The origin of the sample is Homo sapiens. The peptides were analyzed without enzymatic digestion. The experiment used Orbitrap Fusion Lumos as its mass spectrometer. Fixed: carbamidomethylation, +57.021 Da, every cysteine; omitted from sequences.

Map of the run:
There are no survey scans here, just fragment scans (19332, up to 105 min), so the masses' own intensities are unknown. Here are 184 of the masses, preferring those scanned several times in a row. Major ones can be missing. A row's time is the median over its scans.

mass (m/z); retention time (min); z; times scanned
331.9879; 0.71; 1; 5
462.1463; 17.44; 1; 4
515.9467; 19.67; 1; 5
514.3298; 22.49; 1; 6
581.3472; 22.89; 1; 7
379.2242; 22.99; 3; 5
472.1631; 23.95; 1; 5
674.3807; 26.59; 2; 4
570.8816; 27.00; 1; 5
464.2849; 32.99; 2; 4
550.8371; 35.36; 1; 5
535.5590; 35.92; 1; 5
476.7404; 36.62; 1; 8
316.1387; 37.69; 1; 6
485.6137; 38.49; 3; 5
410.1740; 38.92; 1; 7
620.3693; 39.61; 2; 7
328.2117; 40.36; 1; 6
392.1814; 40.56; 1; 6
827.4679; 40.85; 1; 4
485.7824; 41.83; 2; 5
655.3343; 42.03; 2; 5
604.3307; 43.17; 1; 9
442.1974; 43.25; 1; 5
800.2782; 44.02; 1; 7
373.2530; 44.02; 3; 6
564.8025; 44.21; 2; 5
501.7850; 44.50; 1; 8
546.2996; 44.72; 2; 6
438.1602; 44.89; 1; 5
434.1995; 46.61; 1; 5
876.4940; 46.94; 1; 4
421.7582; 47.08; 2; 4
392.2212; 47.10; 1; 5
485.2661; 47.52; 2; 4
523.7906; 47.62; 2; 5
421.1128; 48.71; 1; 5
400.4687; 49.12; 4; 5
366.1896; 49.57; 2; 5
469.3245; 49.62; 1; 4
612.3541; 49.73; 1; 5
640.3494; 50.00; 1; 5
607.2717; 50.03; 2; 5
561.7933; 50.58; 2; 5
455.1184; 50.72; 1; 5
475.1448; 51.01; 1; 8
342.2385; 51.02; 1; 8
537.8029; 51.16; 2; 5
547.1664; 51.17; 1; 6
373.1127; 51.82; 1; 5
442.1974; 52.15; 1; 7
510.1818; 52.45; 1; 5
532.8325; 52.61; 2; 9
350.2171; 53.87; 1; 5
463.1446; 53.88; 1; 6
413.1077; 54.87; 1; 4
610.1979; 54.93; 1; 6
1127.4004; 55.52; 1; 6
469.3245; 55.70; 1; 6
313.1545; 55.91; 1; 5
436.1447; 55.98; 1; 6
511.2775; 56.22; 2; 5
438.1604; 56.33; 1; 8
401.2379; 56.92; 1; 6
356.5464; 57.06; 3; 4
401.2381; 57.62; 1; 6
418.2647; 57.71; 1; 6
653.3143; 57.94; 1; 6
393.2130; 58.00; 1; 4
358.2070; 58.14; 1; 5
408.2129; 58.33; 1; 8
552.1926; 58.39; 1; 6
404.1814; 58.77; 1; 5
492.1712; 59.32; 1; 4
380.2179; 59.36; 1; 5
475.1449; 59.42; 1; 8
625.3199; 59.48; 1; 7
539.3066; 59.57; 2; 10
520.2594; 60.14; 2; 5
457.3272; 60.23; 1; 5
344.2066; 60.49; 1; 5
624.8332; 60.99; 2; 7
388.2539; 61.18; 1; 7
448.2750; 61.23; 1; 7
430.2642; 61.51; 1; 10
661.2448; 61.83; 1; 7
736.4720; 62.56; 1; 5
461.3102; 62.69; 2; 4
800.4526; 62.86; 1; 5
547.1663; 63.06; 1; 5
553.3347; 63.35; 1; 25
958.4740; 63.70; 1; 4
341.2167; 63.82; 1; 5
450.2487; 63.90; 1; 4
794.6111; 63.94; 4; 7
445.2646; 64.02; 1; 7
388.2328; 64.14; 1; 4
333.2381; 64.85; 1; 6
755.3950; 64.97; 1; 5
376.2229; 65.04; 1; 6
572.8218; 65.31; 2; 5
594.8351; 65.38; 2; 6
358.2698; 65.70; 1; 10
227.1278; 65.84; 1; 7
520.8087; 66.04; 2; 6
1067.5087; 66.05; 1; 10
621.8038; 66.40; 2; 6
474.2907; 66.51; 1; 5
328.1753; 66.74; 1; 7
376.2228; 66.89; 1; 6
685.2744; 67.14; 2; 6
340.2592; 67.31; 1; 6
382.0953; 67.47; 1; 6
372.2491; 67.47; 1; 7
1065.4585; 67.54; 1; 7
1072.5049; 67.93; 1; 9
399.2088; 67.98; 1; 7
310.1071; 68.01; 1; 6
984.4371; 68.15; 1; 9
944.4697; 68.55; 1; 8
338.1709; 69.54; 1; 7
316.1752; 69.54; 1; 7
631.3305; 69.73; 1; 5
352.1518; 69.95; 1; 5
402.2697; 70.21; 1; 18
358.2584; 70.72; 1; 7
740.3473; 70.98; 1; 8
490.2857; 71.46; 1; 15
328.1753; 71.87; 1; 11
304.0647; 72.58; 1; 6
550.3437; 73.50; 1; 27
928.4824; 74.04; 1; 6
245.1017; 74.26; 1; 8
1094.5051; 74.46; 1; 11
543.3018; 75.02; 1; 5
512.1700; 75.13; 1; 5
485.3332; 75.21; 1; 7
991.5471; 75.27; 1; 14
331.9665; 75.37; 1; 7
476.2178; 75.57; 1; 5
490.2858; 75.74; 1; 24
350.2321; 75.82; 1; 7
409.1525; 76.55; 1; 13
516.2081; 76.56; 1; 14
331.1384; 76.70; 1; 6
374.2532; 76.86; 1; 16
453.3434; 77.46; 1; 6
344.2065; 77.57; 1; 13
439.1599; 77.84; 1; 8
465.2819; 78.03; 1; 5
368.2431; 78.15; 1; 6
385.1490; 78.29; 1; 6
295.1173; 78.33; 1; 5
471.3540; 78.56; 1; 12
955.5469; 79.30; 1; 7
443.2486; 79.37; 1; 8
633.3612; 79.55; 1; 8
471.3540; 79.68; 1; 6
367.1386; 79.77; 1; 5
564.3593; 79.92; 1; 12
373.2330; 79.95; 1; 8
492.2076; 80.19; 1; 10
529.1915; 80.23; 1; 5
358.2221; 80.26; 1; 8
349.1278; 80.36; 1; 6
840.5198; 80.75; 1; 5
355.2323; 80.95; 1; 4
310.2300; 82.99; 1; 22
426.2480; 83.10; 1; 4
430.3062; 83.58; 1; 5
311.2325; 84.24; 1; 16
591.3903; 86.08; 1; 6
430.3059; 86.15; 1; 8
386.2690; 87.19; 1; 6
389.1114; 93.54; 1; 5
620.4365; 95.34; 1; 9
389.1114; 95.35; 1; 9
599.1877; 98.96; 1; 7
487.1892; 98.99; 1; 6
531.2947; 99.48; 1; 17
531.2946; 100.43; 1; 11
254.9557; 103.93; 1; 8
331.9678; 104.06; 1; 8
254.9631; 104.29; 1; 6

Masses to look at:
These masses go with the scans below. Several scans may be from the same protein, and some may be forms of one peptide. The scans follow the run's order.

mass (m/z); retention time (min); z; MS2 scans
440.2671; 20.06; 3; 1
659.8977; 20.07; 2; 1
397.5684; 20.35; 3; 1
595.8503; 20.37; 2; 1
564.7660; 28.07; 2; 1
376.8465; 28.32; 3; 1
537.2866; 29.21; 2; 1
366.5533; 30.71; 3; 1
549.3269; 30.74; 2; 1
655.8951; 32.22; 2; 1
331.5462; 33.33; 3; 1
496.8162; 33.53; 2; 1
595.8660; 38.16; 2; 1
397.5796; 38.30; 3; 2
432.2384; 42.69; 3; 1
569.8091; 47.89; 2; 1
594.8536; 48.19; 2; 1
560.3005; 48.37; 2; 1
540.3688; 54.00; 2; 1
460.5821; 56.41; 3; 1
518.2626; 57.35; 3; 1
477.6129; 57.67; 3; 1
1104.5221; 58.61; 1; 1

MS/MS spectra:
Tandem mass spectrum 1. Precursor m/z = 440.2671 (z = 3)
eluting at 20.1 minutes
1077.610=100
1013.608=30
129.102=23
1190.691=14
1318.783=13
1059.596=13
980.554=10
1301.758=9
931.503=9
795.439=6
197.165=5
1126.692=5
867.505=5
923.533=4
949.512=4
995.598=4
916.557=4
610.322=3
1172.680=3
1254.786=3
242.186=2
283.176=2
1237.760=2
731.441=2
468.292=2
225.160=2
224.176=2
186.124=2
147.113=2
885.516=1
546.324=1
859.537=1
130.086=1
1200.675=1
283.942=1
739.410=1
Rank 1: KLPGKGKSTM[Oxidation]KK
Assignment confidence: 0.99
What each peak is:
ion	m/z
y1-H2O	129.102
y1-NH3	130.086
y1	147.113
internal GK	186.124
b2-H2O	224.176
b2-NH3	225.160
b2	242.186
internal PGK	283.176
internal PGKGK	468.292
y5-CH4SO	546.324
y5	610.322
y7-CH4SO	731.441
y7	795.439
y8-CH4SO	859.537
y9-CH4SO	916.557
y8	923.533
y9	980.554
y10-CH4SO	1013.608
y10-H2O	1059.596
y10	1077.610
y11-CH4SO	1126.692
b11	1172.680
y11	1190.691
precursor	1318.783

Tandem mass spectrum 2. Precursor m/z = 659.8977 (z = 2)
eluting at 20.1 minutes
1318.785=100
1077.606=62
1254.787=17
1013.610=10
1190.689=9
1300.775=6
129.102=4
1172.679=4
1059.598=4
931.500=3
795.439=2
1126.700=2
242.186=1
The same neutral mass as scan 1, in a different charge state and at about the same time. Recurring here: scan 1's b2, b11, y7, y10 and y11.
Rank 1: KLPGKGKSTM[Oxidation]KK
Assignment confidence: 0.90
What each peak is:
ion	m/z
y1-H2O	129.102
b2	242.186
y7	795.439
y10-CH4SO	1013.610
y10-H2O	1059.598
y10	1077.606
b11	1172.679
y11	1190.689
precursor	1318.785

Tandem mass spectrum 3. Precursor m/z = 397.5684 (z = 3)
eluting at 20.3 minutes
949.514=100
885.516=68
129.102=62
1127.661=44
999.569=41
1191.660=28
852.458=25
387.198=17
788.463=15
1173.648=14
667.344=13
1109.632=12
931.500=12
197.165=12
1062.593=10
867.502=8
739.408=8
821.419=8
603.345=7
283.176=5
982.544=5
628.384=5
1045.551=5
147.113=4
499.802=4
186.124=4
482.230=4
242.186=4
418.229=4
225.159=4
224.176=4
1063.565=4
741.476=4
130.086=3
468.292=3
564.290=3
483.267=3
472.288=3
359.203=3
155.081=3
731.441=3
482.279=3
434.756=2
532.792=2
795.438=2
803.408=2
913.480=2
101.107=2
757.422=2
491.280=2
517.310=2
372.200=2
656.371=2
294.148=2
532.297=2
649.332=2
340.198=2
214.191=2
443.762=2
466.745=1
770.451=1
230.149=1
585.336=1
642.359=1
Compared with scan 1, this peptide measures about 128.10 Da lighter. The peaks in common include scan 1's b2 and y1. Shifted by that mass: that scan's y5 to 482.230 (y4 here), y7 to 667.344 (y6 here), y8 to 795.438 (y7 here), y9 to 852.458 (y8 here), y10 to 949.514 (y9 here).
Rank 1: KLPGKGKSTM[Oxidation]K
Assignment confidence: 0.99
What each peak is:
ion	m/z
a1	101.107
y1-H2O	129.102
y1-NH3	130.086
y1	147.113
a2	214.191
b2-H2O	224.176
b2-NH3	225.159
y2-CH4SO	230.149
b2	242.186
internal PGK	283.176
y2	294.148
internal PGKG	340.198
y4-CH4SO	418.229
y9-NH3++	466.745
internal PGKGK	468.292
y4	482.230
y6-CH4SO	603.345
y6-H2O	649.332
y6	667.344
y7-CH4SO	731.441
y8-CH4SO	788.463
y7	795.438
y8	852.458
y9-CH4SO	885.516
y9-H2O	931.500
y9	949.514
y10	1062.593

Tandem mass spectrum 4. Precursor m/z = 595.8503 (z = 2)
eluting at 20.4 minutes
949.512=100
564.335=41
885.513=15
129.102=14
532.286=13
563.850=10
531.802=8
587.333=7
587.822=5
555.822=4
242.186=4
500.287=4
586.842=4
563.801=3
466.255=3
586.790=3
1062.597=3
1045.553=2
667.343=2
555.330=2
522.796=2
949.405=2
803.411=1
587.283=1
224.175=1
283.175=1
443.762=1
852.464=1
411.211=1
The same neutral mass as scan 3, in a different charge state and at about the same time. Recurring here: scan 3's b2, y6, y8, y9 and y10.
Rank 1: KLPGKGKSTM[Oxidation]K
Assignment confidence: 0.99
What each peak is:
ion	m/z
y1-H2O	129.102
b2-H2O	224.175
b2	242.186
internal PGK	283.175
y9-H2O++	466.255
b10++	522.796
y10++	531.802
precursor-CH4SO++	563.850
precursor-H2O++	586.842
precursor-NH3++	587.333
y6	667.343
y8	852.464
y9-CH4SO	885.513
y9	949.512
y10	1062.597

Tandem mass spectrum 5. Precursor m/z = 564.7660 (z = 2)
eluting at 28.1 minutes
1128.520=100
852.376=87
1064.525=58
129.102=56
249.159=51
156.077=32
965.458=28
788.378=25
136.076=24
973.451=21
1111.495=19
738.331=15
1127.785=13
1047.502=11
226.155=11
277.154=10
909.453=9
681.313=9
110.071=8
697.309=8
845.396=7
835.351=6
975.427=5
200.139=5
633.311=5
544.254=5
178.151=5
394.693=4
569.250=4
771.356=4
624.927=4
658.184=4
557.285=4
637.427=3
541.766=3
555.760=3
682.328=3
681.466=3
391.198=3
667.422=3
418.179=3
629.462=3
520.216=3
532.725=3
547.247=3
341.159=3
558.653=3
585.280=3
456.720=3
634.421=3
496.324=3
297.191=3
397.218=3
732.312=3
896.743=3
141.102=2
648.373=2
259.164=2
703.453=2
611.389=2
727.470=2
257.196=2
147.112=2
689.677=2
Rank 1: YINGHM[Oxidation]LQH
Assignment confidence: 0.99
What each peak is:
ion	m/z
Imm-H	110.071
Imm-Y	136.076
y1	156.077
a2	249.159
b2	277.154
y5++	341.159
b3	391.198
y3	397.218
y7-NH3++	418.179
y4	544.254
precursor-H2O++	555.760
a5	557.285
b5	585.280
y5	681.313
b6	732.312
y6	738.331
y7-CH4SO	788.378
y7-NH3	835.351
b7	845.396
y7	852.376
b8-CH4SO	909.453
y8	965.458
b8	973.451
precursor	1128.520

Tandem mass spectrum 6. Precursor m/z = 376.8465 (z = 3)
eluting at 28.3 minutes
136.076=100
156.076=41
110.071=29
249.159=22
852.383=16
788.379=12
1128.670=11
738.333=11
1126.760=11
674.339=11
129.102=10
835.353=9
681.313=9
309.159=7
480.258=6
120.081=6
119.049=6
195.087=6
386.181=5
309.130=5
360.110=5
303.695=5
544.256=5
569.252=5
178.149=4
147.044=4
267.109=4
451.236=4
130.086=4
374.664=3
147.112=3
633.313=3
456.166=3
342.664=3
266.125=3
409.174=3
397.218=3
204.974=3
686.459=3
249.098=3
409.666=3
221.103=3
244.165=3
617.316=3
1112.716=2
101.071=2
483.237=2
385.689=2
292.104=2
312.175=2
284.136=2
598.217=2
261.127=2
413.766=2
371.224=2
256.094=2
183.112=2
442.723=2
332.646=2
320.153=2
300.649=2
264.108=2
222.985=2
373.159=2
Same neutral mass as scan 5, in a different charge state and at about the same time. The peaks in common include scan 5's y1, y3, y4, y5, y6 and y7.
Rank 1: YINGHM[Oxidation]LQH
Assignment confidence: 0.99
What each peak is:
ion	m/z
Imm-Q	101.071
Imm-H	110.071
Imm-Y	136.076
y1	156.076
internal GH	195.087
a2	249.159
internal M[Oxidation]L	261.127
y2-H2O	266.125
y2-NH3	267.109
y2	284.136
internal NGH	309.130
y5-NH3++	332.646
y3	397.218
y8-CH4SO++	451.236
internal NGHM[Oxidation]	456.166
y4-CH4SO	480.258
y8++	483.237
y4	544.256
y5-CH4SO	617.316
y6-CH4SO	674.339
y5	681.313
y6	738.333
y7-CH4SO	788.379
y7-NH3	835.353
y7	852.383

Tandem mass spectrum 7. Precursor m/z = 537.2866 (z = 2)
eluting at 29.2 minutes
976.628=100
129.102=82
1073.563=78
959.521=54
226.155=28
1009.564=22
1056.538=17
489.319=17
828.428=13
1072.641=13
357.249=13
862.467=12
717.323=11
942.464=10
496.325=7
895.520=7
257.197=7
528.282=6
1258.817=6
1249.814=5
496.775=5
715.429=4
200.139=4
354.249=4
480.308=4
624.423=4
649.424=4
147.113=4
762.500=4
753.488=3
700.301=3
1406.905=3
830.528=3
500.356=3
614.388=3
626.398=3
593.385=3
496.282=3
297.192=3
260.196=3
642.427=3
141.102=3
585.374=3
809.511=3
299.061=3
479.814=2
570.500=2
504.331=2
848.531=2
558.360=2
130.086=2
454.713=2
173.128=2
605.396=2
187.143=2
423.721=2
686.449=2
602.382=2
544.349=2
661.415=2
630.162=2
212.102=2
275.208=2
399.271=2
Rank 1: NPM[Oxidation]TKEPKL
Assignment confidence: 0.99
What each peak is:
ion	m/z
b2	212.102
y2	260.196
y3	357.249
precursor-H2O++	528.282
y5	614.388
b6-NH3	700.301
y6	715.429
b6	717.323
y7	862.467
y8-CH4SO	895.520
b8	942.464
y8	959.521
precursor	1073.563

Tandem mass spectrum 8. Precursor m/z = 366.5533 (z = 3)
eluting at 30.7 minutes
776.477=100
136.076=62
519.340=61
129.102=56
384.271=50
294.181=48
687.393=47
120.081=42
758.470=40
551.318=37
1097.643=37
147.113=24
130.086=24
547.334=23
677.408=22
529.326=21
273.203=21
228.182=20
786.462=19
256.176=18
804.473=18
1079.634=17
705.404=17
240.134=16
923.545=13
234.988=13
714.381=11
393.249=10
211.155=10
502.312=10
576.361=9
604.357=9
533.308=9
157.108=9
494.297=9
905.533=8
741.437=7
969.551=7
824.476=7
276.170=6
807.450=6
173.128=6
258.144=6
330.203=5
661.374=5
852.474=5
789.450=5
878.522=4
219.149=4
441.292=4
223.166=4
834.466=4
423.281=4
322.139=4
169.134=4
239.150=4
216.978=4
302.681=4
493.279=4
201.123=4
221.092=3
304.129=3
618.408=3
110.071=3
Rank 1: RVKYGTVFK
Assignment confidence: 0.99
What each peak is:
ion	m/z
b2-NH3++	120.081
y1-H2O	129.102
y1-NH3	130.086
Imm-Y	136.076
y1	147.113
internal TV-CO	173.128
internal TV	201.123
internal YG	221.092
a2	228.182
b2-NH3	239.150
internal GTV-H2O	240.134
b2	256.176
internal GTV	258.144
y2-H2O	276.170
y2	294.181
b5++	302.681
internal YGT-H2O	304.129
internal YGT	322.139
b3	384.271
y3	393.249
y4	494.297
a4	519.340
b4-H2O	529.326
y5-H2O	533.308
b4	547.334
y5	551.318
a5	576.361
b5	604.357
a6	677.408
b6-H2O	687.393
b6	705.404
y6	714.381
a7	776.477
b7-H2O	786.462
b7	804.473
precursor	1097.643

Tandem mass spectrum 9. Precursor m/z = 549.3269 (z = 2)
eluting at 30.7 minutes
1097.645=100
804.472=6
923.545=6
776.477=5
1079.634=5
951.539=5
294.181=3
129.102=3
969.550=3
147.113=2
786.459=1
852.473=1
Same neutral mass as scan 8, at another charge and at about the same time. The peaks in common include that scan's b7, y1 and y2.
Rank 1: RVKYGTVFK
Assignment confidence: 0.90
What each peak is:
ion	m/z
y1-H2O	129.102
y1	147.113
y2	294.181
a7	776.477
b7-H2O	786.459
b7	804.472
y8-H2O	923.545
b8	951.539
precursor	1097.645

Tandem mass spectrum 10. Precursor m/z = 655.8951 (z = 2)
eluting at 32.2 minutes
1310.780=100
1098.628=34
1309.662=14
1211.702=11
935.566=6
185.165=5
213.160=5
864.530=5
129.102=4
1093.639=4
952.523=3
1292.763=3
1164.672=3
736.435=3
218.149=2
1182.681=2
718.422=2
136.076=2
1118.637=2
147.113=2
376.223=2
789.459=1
Rank 1: VLYAKNKYLAK
Assignment confidence: 0.99
What each peak is:
ion	m/z
y1-H2O	129.102
Imm-Y	136.076
y1	147.113
a2	185.165
b2	213.160
y2	218.149
b3	376.223
y6	736.435
y7	864.530
y8	935.566
b9	1093.639
y9	1098.628
b10	1164.672
y10	1211.702
precursor	1310.780

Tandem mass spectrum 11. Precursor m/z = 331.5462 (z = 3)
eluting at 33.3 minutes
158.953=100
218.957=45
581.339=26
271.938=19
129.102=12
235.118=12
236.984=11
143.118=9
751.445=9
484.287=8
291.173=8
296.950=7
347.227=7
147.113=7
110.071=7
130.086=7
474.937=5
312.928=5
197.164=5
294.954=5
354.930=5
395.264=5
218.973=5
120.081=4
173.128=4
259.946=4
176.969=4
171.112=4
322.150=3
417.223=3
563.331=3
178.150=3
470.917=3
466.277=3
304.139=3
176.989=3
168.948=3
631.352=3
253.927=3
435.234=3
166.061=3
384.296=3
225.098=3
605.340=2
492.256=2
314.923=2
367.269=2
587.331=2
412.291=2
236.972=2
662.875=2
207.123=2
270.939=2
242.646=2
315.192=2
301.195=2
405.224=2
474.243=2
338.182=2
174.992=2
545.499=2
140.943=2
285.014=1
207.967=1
Rank 1: KIGLPHSIK
Assignment confidence: 0.99
What each peak is:
ion	m/z
Imm-H	110.071
y1-H2O	129.102
y1-NH3	130.086
y1	147.113
y4++	242.646
y5++	291.173
internal PHS-H2O	304.139
b6-NH3++	315.192
internal PHS	322.150
internal HSI	338.182
y3	347.227
a4	384.296
b4-NH3	395.264
internal GLPH	405.224
b4	412.291
internal LPHS	435.234
y4-H2O	466.277
y4	484.287
y5-H2O	563.331
y5	581.339
y7	751.445

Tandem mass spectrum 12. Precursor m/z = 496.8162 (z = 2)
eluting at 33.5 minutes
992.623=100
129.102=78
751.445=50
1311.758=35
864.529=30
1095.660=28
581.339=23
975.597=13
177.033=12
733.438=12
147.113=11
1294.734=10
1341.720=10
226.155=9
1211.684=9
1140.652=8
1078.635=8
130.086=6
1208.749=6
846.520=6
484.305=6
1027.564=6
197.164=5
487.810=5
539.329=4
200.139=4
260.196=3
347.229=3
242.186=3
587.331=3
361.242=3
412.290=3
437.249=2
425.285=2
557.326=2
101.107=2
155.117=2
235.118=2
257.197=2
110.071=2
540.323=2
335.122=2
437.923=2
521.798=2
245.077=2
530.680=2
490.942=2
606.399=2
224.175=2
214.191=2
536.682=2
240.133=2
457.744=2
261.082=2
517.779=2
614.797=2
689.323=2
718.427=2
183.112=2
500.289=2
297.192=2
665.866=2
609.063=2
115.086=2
The same neutral mass as scan 11, at another charge and at about the same time. The peaks in common include that scan's b4, y1, y3, y5 and y7.
Rank 1: KIGLPHSIK
Assignment confidence: 0.99
What each peak is:
ion	m/z
a1	101.107
Imm-H	110.071
y1-H2O	129.102
y1-NH3	130.086
y1	147.113
a2	214.191
b2-H2O	224.175
b2	242.186
y2	260.196
y3	347.229
b4	412.290
precursor-H2O++	487.810
y5	581.339
b7	733.438
y7	751.445
b8	846.520
y8	864.529
precursor	992.623

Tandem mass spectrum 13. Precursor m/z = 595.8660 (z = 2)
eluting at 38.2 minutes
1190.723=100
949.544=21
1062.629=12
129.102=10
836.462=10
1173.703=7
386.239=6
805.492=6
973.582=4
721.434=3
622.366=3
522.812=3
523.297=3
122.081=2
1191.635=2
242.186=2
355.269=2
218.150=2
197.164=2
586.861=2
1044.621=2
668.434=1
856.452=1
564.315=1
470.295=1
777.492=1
Rank 1: KLLDVVHPAAK
Assignment confidence: 0.99
What each peak is:
ion	m/z
y1-H2O	129.102
y2	218.150
b2	242.186
b3	355.269
y4	386.239
b4	470.295
b10++	522.812
y5	523.297
precursor-H2O++	586.861
y6	622.366
b6	668.434
y7	721.434
a7	777.492
b7	805.492
y8	836.462
y9	949.544
b9	973.582
b10	1044.621
y10	1062.629
precursor	1190.723

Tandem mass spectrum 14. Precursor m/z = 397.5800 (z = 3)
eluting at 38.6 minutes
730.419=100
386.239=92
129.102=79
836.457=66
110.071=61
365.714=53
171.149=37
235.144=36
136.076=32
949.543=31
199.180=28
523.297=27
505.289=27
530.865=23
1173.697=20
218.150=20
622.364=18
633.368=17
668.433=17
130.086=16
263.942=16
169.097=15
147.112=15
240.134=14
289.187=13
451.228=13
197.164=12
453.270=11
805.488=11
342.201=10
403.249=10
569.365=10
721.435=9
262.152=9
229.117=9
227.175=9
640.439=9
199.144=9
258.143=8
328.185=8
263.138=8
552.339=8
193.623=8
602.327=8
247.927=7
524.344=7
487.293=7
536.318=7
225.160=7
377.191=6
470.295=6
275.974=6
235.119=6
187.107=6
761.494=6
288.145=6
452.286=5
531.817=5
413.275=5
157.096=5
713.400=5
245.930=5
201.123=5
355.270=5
Same neutral mass as scan 13, at another charge and at about the same time. Shared peaks include scan 13's b7, y2, y4, y5, y6, y7, y8 and y9.
Rank 1: KLLDVVHPAAK
Assignment confidence: 0.99
What each peak is:
ion	m/z
Imm-H	110.071
y1-H2O	129.102
y1-NH3	130.086
y1	147.112
internal PA	169.097
internal VV-CO	171.149
y4++	193.623
internal VV	199.144
internal LL-CO	199.180
y2-NH3	201.123
y2	218.150
b2-NH3	225.160
internal LL	227.175
internal LD	229.117
internal HP	235.119
internal PAA	240.134
y5++	262.152
y3	289.187
internal LDV	328.185
internal LLD	342.201
b3	355.270
internal HPAA	377.191
y4	386.239
b7++	403.249
internal DVVH	451.228
b4-H2O	452.286
b4-NH3	453.270
b4	470.295
b9++	487.293
y5	523.297
y10++	531.817
b5-NH3	552.339
b5	569.365
y6	622.364
a6	640.439
b6	668.433
y7	721.435
b7	805.488
y8	836.457
y9	949.543

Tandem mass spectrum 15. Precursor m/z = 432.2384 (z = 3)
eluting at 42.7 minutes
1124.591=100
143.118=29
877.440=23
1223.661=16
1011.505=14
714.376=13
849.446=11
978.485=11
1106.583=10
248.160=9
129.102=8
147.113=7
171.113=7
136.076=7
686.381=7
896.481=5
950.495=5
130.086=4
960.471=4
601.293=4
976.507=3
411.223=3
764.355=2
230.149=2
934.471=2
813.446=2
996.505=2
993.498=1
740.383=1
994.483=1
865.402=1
Rank 1: AVLDRESLYTK
Assignment confidence: 0.99
What each peak is:
ion	m/z
y1-H2O	129.102
y1-NH3	130.086
Imm-Y	136.076
a2	143.118
y1	147.113
b2	171.113
y2-H2O	230.149
y2	248.160
y3	411.223
y6	740.383
y7	896.481
y8-H2O	993.498
y8-NH3	994.483
y8	1011.505
y9-H2O	1106.583
y9	1124.591
y10	1223.661

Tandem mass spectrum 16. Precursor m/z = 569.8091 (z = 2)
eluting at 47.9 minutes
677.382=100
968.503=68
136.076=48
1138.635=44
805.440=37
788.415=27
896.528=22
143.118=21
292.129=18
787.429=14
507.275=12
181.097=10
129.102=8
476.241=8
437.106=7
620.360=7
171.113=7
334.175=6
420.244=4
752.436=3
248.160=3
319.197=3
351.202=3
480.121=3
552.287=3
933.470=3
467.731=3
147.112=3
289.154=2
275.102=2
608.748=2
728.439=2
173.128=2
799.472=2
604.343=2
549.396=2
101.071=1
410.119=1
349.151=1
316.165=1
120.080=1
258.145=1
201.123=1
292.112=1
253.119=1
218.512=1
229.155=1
Rank 1: GLYQGLSTATK
Assignment confidence: 0.99
What each peak is:
ion	m/z
Imm-Q	101.071
y1-H2O	129.102
Imm-Y	136.076
a2	143.118
y1	147.112
b2	171.113
internal LS-CO	173.128
internal LS	201.123
y2	248.160
internal GLS	258.145
internal YQ	292.129
b3-H2O	316.165
y3	319.197
b3	334.175
internal YQG	349.151
y4	420.244
y9-NH3++	476.241
y5	507.275
y6	620.360
y7	677.382
y8-H2O	787.429
y8-NH3	788.415
y8	805.440
y9	968.503

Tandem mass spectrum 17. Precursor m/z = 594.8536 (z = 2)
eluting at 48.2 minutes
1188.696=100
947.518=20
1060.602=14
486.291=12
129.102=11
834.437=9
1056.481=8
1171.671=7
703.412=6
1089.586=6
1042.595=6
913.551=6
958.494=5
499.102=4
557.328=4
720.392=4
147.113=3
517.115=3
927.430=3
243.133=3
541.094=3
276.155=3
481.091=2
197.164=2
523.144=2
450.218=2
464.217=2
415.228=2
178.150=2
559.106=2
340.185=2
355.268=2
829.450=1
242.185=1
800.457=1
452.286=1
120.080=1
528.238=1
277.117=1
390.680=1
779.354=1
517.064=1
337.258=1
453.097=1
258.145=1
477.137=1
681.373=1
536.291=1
Rank 1: KLLNYAPLEK
Assignment confidence: 0.99
What each peak is:
ion	m/z
y1-H2O	129.102
y1	147.113
b2	242.185
y2-H2O	258.145
y2	276.155
b3-H2O	337.258
internal PLE	340.185
b3	355.268
b4-NH3	452.286
y4	486.291
y5	557.328
b6	703.412
y6	720.392
y7	834.437
b8	913.551
y8	947.518
b9	1042.595
y9	1060.602
precursor	1188.696

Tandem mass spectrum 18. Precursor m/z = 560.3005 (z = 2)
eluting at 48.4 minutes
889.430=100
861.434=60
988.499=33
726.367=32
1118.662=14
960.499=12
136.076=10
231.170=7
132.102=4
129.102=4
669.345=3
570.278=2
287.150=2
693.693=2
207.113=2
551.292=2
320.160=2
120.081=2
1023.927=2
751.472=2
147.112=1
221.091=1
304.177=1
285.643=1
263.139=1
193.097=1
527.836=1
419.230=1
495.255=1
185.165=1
Rank 1: FRHEVGYVL
Assignment confidence: 0.99
What each peak is:
ion	m/z
Imm-F	120.081
y1	132.102
Imm-Y	136.076
internal GY-CO	193.097
internal GY	221.091
y2	231.170
internal YV	263.139
b4++	285.643
b2-NH3	287.150
b2	304.177
internal VGY	320.160
internal VGYV	419.230
precursor-H2O++	551.292
b4	570.278
b5	669.345
b6	726.367
a7	861.434
b7	889.430
a8	960.499
b8	988.499

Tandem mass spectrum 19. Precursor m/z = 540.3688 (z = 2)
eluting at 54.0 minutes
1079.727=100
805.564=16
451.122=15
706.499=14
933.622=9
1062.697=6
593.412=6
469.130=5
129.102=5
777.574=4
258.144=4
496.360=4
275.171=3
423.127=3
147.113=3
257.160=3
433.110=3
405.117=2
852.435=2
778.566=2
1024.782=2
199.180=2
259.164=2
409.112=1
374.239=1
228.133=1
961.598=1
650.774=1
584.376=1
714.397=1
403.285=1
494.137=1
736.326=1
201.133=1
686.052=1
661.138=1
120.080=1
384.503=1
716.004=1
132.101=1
Rank 1: RILLPIVQK
Assignment confidence: 0.99
What each peak is:
ion	m/z
y1-H2O	129.102
y1	147.113
y2-H2O	257.160
y2-NH3	258.144
y2	275.171
y3	374.239
b7++	403.285
b4	496.360
y5	584.376
b5	593.412
b6	706.499
a7	777.574
b7	805.564
b8	933.622
precursor	1079.727

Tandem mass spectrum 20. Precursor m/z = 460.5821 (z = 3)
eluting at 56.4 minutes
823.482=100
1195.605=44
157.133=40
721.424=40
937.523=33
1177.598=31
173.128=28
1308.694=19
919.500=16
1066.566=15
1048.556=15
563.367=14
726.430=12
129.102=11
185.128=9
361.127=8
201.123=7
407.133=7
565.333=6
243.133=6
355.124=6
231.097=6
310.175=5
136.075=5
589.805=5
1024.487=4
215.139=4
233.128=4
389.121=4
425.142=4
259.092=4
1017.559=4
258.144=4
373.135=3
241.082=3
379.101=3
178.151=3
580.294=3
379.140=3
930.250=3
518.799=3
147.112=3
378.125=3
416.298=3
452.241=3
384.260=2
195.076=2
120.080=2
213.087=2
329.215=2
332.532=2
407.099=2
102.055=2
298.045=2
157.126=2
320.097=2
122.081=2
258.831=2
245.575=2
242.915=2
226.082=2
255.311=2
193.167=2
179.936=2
Rank 1: ALEENPYFRLK
Assignment confidence: 0.99
What each peak is:
ion	m/z
Imm-E	102.055
Imm-F	120.080
y1-H2O	129.102
Imm-Y	136.075
y1	147.112
a2	157.133
b2	185.128
internal LE-CO	215.139
internal EE-CO	231.097
internal EE-H2O	241.082
internal LE	243.133
internal EE	259.092
internal EEN-H2O	355.124
internal EEN	373.135
y3	416.298
y4	563.367
y5	726.430
y6	823.482
y7	937.523
y8-H2O	1048.556
y8	1066.566
y9-H2O	1177.598
y9	1195.605
y10	1308.694

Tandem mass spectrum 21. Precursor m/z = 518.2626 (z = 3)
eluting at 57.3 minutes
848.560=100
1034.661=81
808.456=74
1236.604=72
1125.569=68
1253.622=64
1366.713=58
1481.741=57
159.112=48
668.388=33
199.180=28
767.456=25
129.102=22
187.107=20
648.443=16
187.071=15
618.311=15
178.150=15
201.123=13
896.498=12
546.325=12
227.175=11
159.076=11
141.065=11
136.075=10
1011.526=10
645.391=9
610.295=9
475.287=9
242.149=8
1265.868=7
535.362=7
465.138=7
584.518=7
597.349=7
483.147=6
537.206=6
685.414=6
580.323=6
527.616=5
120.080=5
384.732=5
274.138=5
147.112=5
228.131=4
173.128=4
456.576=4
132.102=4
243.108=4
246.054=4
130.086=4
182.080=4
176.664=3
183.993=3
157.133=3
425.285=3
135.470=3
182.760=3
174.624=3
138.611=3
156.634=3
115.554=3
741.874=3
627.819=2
Rank 1: ADLQNDEVAFRKF
Assignment confidence: 0.99
What each peak is:
ion	m/z
Imm-F	120.080
a2	159.076
b2	187.071
internal LQ	242.149
internal QN	243.108
y4-NH3	580.323
y4	597.349
y10-H2O++	618.311
y5	668.388
y6	767.456
y7	896.498
y8	1011.526
y9	1125.569
y10-NH3	1236.604
y10	1253.622
y11	1366.713
y12	1481.741

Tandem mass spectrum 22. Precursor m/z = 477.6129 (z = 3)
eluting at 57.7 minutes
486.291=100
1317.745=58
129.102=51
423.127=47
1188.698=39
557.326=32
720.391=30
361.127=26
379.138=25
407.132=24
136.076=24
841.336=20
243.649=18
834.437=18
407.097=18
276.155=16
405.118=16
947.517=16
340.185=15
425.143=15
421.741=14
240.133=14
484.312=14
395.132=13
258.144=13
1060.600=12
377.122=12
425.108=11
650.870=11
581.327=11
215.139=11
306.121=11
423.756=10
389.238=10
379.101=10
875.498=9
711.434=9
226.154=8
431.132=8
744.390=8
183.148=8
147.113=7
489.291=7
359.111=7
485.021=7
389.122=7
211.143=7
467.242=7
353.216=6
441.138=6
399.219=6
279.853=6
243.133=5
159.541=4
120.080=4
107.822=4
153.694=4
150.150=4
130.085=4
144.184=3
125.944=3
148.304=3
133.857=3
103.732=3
Relative to scan 17, this peptide measures about 242.12 Da heavier. Shared peaks include scan 17's y1, y2, y4, y5, y6, y7, y8 and y9. Shifted by that mass: that scan's b2 to 484.312 (b4 here).
Rank 1: IEKLLNYAPLEK
Assignment confidence: 0.99
What each peak is:
ion	m/z
y1-H2O	129.102
y1-NH3	130.085
Imm-Y	136.076
y1	147.113
internal PL-CO	183.148
internal PL	211.143
a2	215.139
b2	243.133
y4++	243.649
y2-H2O	258.144
y2	276.155
internal PLE	340.185
b3-H2O	353.216
y3	389.238
b4	484.312
y4	486.291
y5	557.326
b6	711.434
y6	720.391
y7	834.437
y8	947.517
y9	1060.600
y10	1188.698
y11	1317.745

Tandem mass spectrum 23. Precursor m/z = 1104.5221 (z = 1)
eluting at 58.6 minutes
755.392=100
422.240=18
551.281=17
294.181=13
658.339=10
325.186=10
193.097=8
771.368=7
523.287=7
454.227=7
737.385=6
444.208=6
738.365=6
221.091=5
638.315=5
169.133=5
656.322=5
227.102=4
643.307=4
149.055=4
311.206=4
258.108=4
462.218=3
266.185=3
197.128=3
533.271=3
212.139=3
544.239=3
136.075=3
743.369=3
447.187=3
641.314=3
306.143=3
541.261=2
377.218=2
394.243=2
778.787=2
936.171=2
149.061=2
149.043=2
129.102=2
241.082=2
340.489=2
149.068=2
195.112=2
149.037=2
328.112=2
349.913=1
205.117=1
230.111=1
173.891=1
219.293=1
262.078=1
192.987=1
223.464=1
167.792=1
Rank 1: GYEPPVQESV
Assignment confidence: 0.99
What each peak is:
ion	m/z
Imm-Y	136.075
internal PV-CO	169.133
a2	193.097
internal PP	195.112
internal PV	197.128
y2	205.117
b2	221.091
internal EP	227.102
internal QE-CO	230.111
internal QE	258.108
internal PPV	294.181
internal PVQ	325.186
internal PPVQ	422.240
y4-H2O	444.208
b4	447.187
internal PVQE	454.227
y4	462.218
internal PVQES	541.261
b5	544.239
internal PPVQE	551.281
internal PPVQES	638.315
y6-NH3	641.314
b6	643.307
y6	658.339
y7-H2O	737.385
y7-NH3	738.365
a7	743.369
y7	755.392
b7	771.368

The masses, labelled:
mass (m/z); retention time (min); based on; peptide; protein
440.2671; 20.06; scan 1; KLPGKGKSTM[Oxidation]KK; HP1BP3
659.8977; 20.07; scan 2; KLPGKGKSTM[Oxidation]KK; HP1BP3
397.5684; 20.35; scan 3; KLPGKGKSTM[Oxidation]K; HP1BP3
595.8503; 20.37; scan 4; KLPGKGKSTM[Oxidation]K; HP1BP3
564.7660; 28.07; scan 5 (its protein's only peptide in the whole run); YINGHM[Oxidation]LQH; HDAC6 (rests on one peptide)
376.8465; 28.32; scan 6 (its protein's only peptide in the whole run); YINGHM[Oxidation]LQH; HDAC6 (rests on one peptide)
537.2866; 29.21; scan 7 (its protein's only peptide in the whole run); NPM[Oxidation]TKEPKL; UGGT1 (rests on one peptide)
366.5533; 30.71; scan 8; RVKYGTVFK; SIN3A
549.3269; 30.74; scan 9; RVKYGTVFK; SIN3A
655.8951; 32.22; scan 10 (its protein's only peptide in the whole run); VLYAKNKYLAK; PRMT3 (rests on one peptide)
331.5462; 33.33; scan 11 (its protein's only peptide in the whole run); KIGLPHSIK; RBM39 (rests on one peptide)
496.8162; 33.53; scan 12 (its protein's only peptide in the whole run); KIGLPHSIK; RBM39 (rests on one peptide)
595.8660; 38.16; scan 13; KLLDVVHPAAK; CCT7
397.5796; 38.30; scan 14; KLLDVVHPAAK; CCT7
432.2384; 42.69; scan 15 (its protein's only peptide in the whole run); AVLDRESLYTK; CDH4 (rests on one peptide)
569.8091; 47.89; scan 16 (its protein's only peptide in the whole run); GLYQGLSTATK; CD247 (rests on one peptide)
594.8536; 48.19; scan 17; KLLNYAPLEK; POLR2L
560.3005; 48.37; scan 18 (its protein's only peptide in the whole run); FRHEVGYVL; DOHH (rests on one peptide)
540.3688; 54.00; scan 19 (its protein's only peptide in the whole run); RILLPIVQK; ZRANB3 (rests on one peptide)
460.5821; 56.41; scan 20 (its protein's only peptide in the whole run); ALEENPYFRLK; OSBPL8 (rests on one peptide)
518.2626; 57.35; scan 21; ADLQNDEVAFRKF; RPS3A
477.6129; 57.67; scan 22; IEKLLNYAPLEK; POLR2L
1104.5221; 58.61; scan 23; GYEPPVQESV; RPS3A

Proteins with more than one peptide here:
- Scans 1, 2, 3 and 4: 2 peptides of Heterochromatin protein 1-binding protein 3 (HP1BP3, Q5SSJ5). These scans cover residues 536-547 of its 553 residues.
- Scans 17 and 22: 2 peptides of DNA-directed RNA polymerases I, II, and III subunit RPABC5 (POLR2L, P62875). These scans cover residues 56-67 of its 67 residues.
- Scans 21 and 23: 2 peptides of Small ribosomal subunit protein eS1 (RPS3A, P61247). These scans cover residues 72-84 and 255-264 of its 264 residues.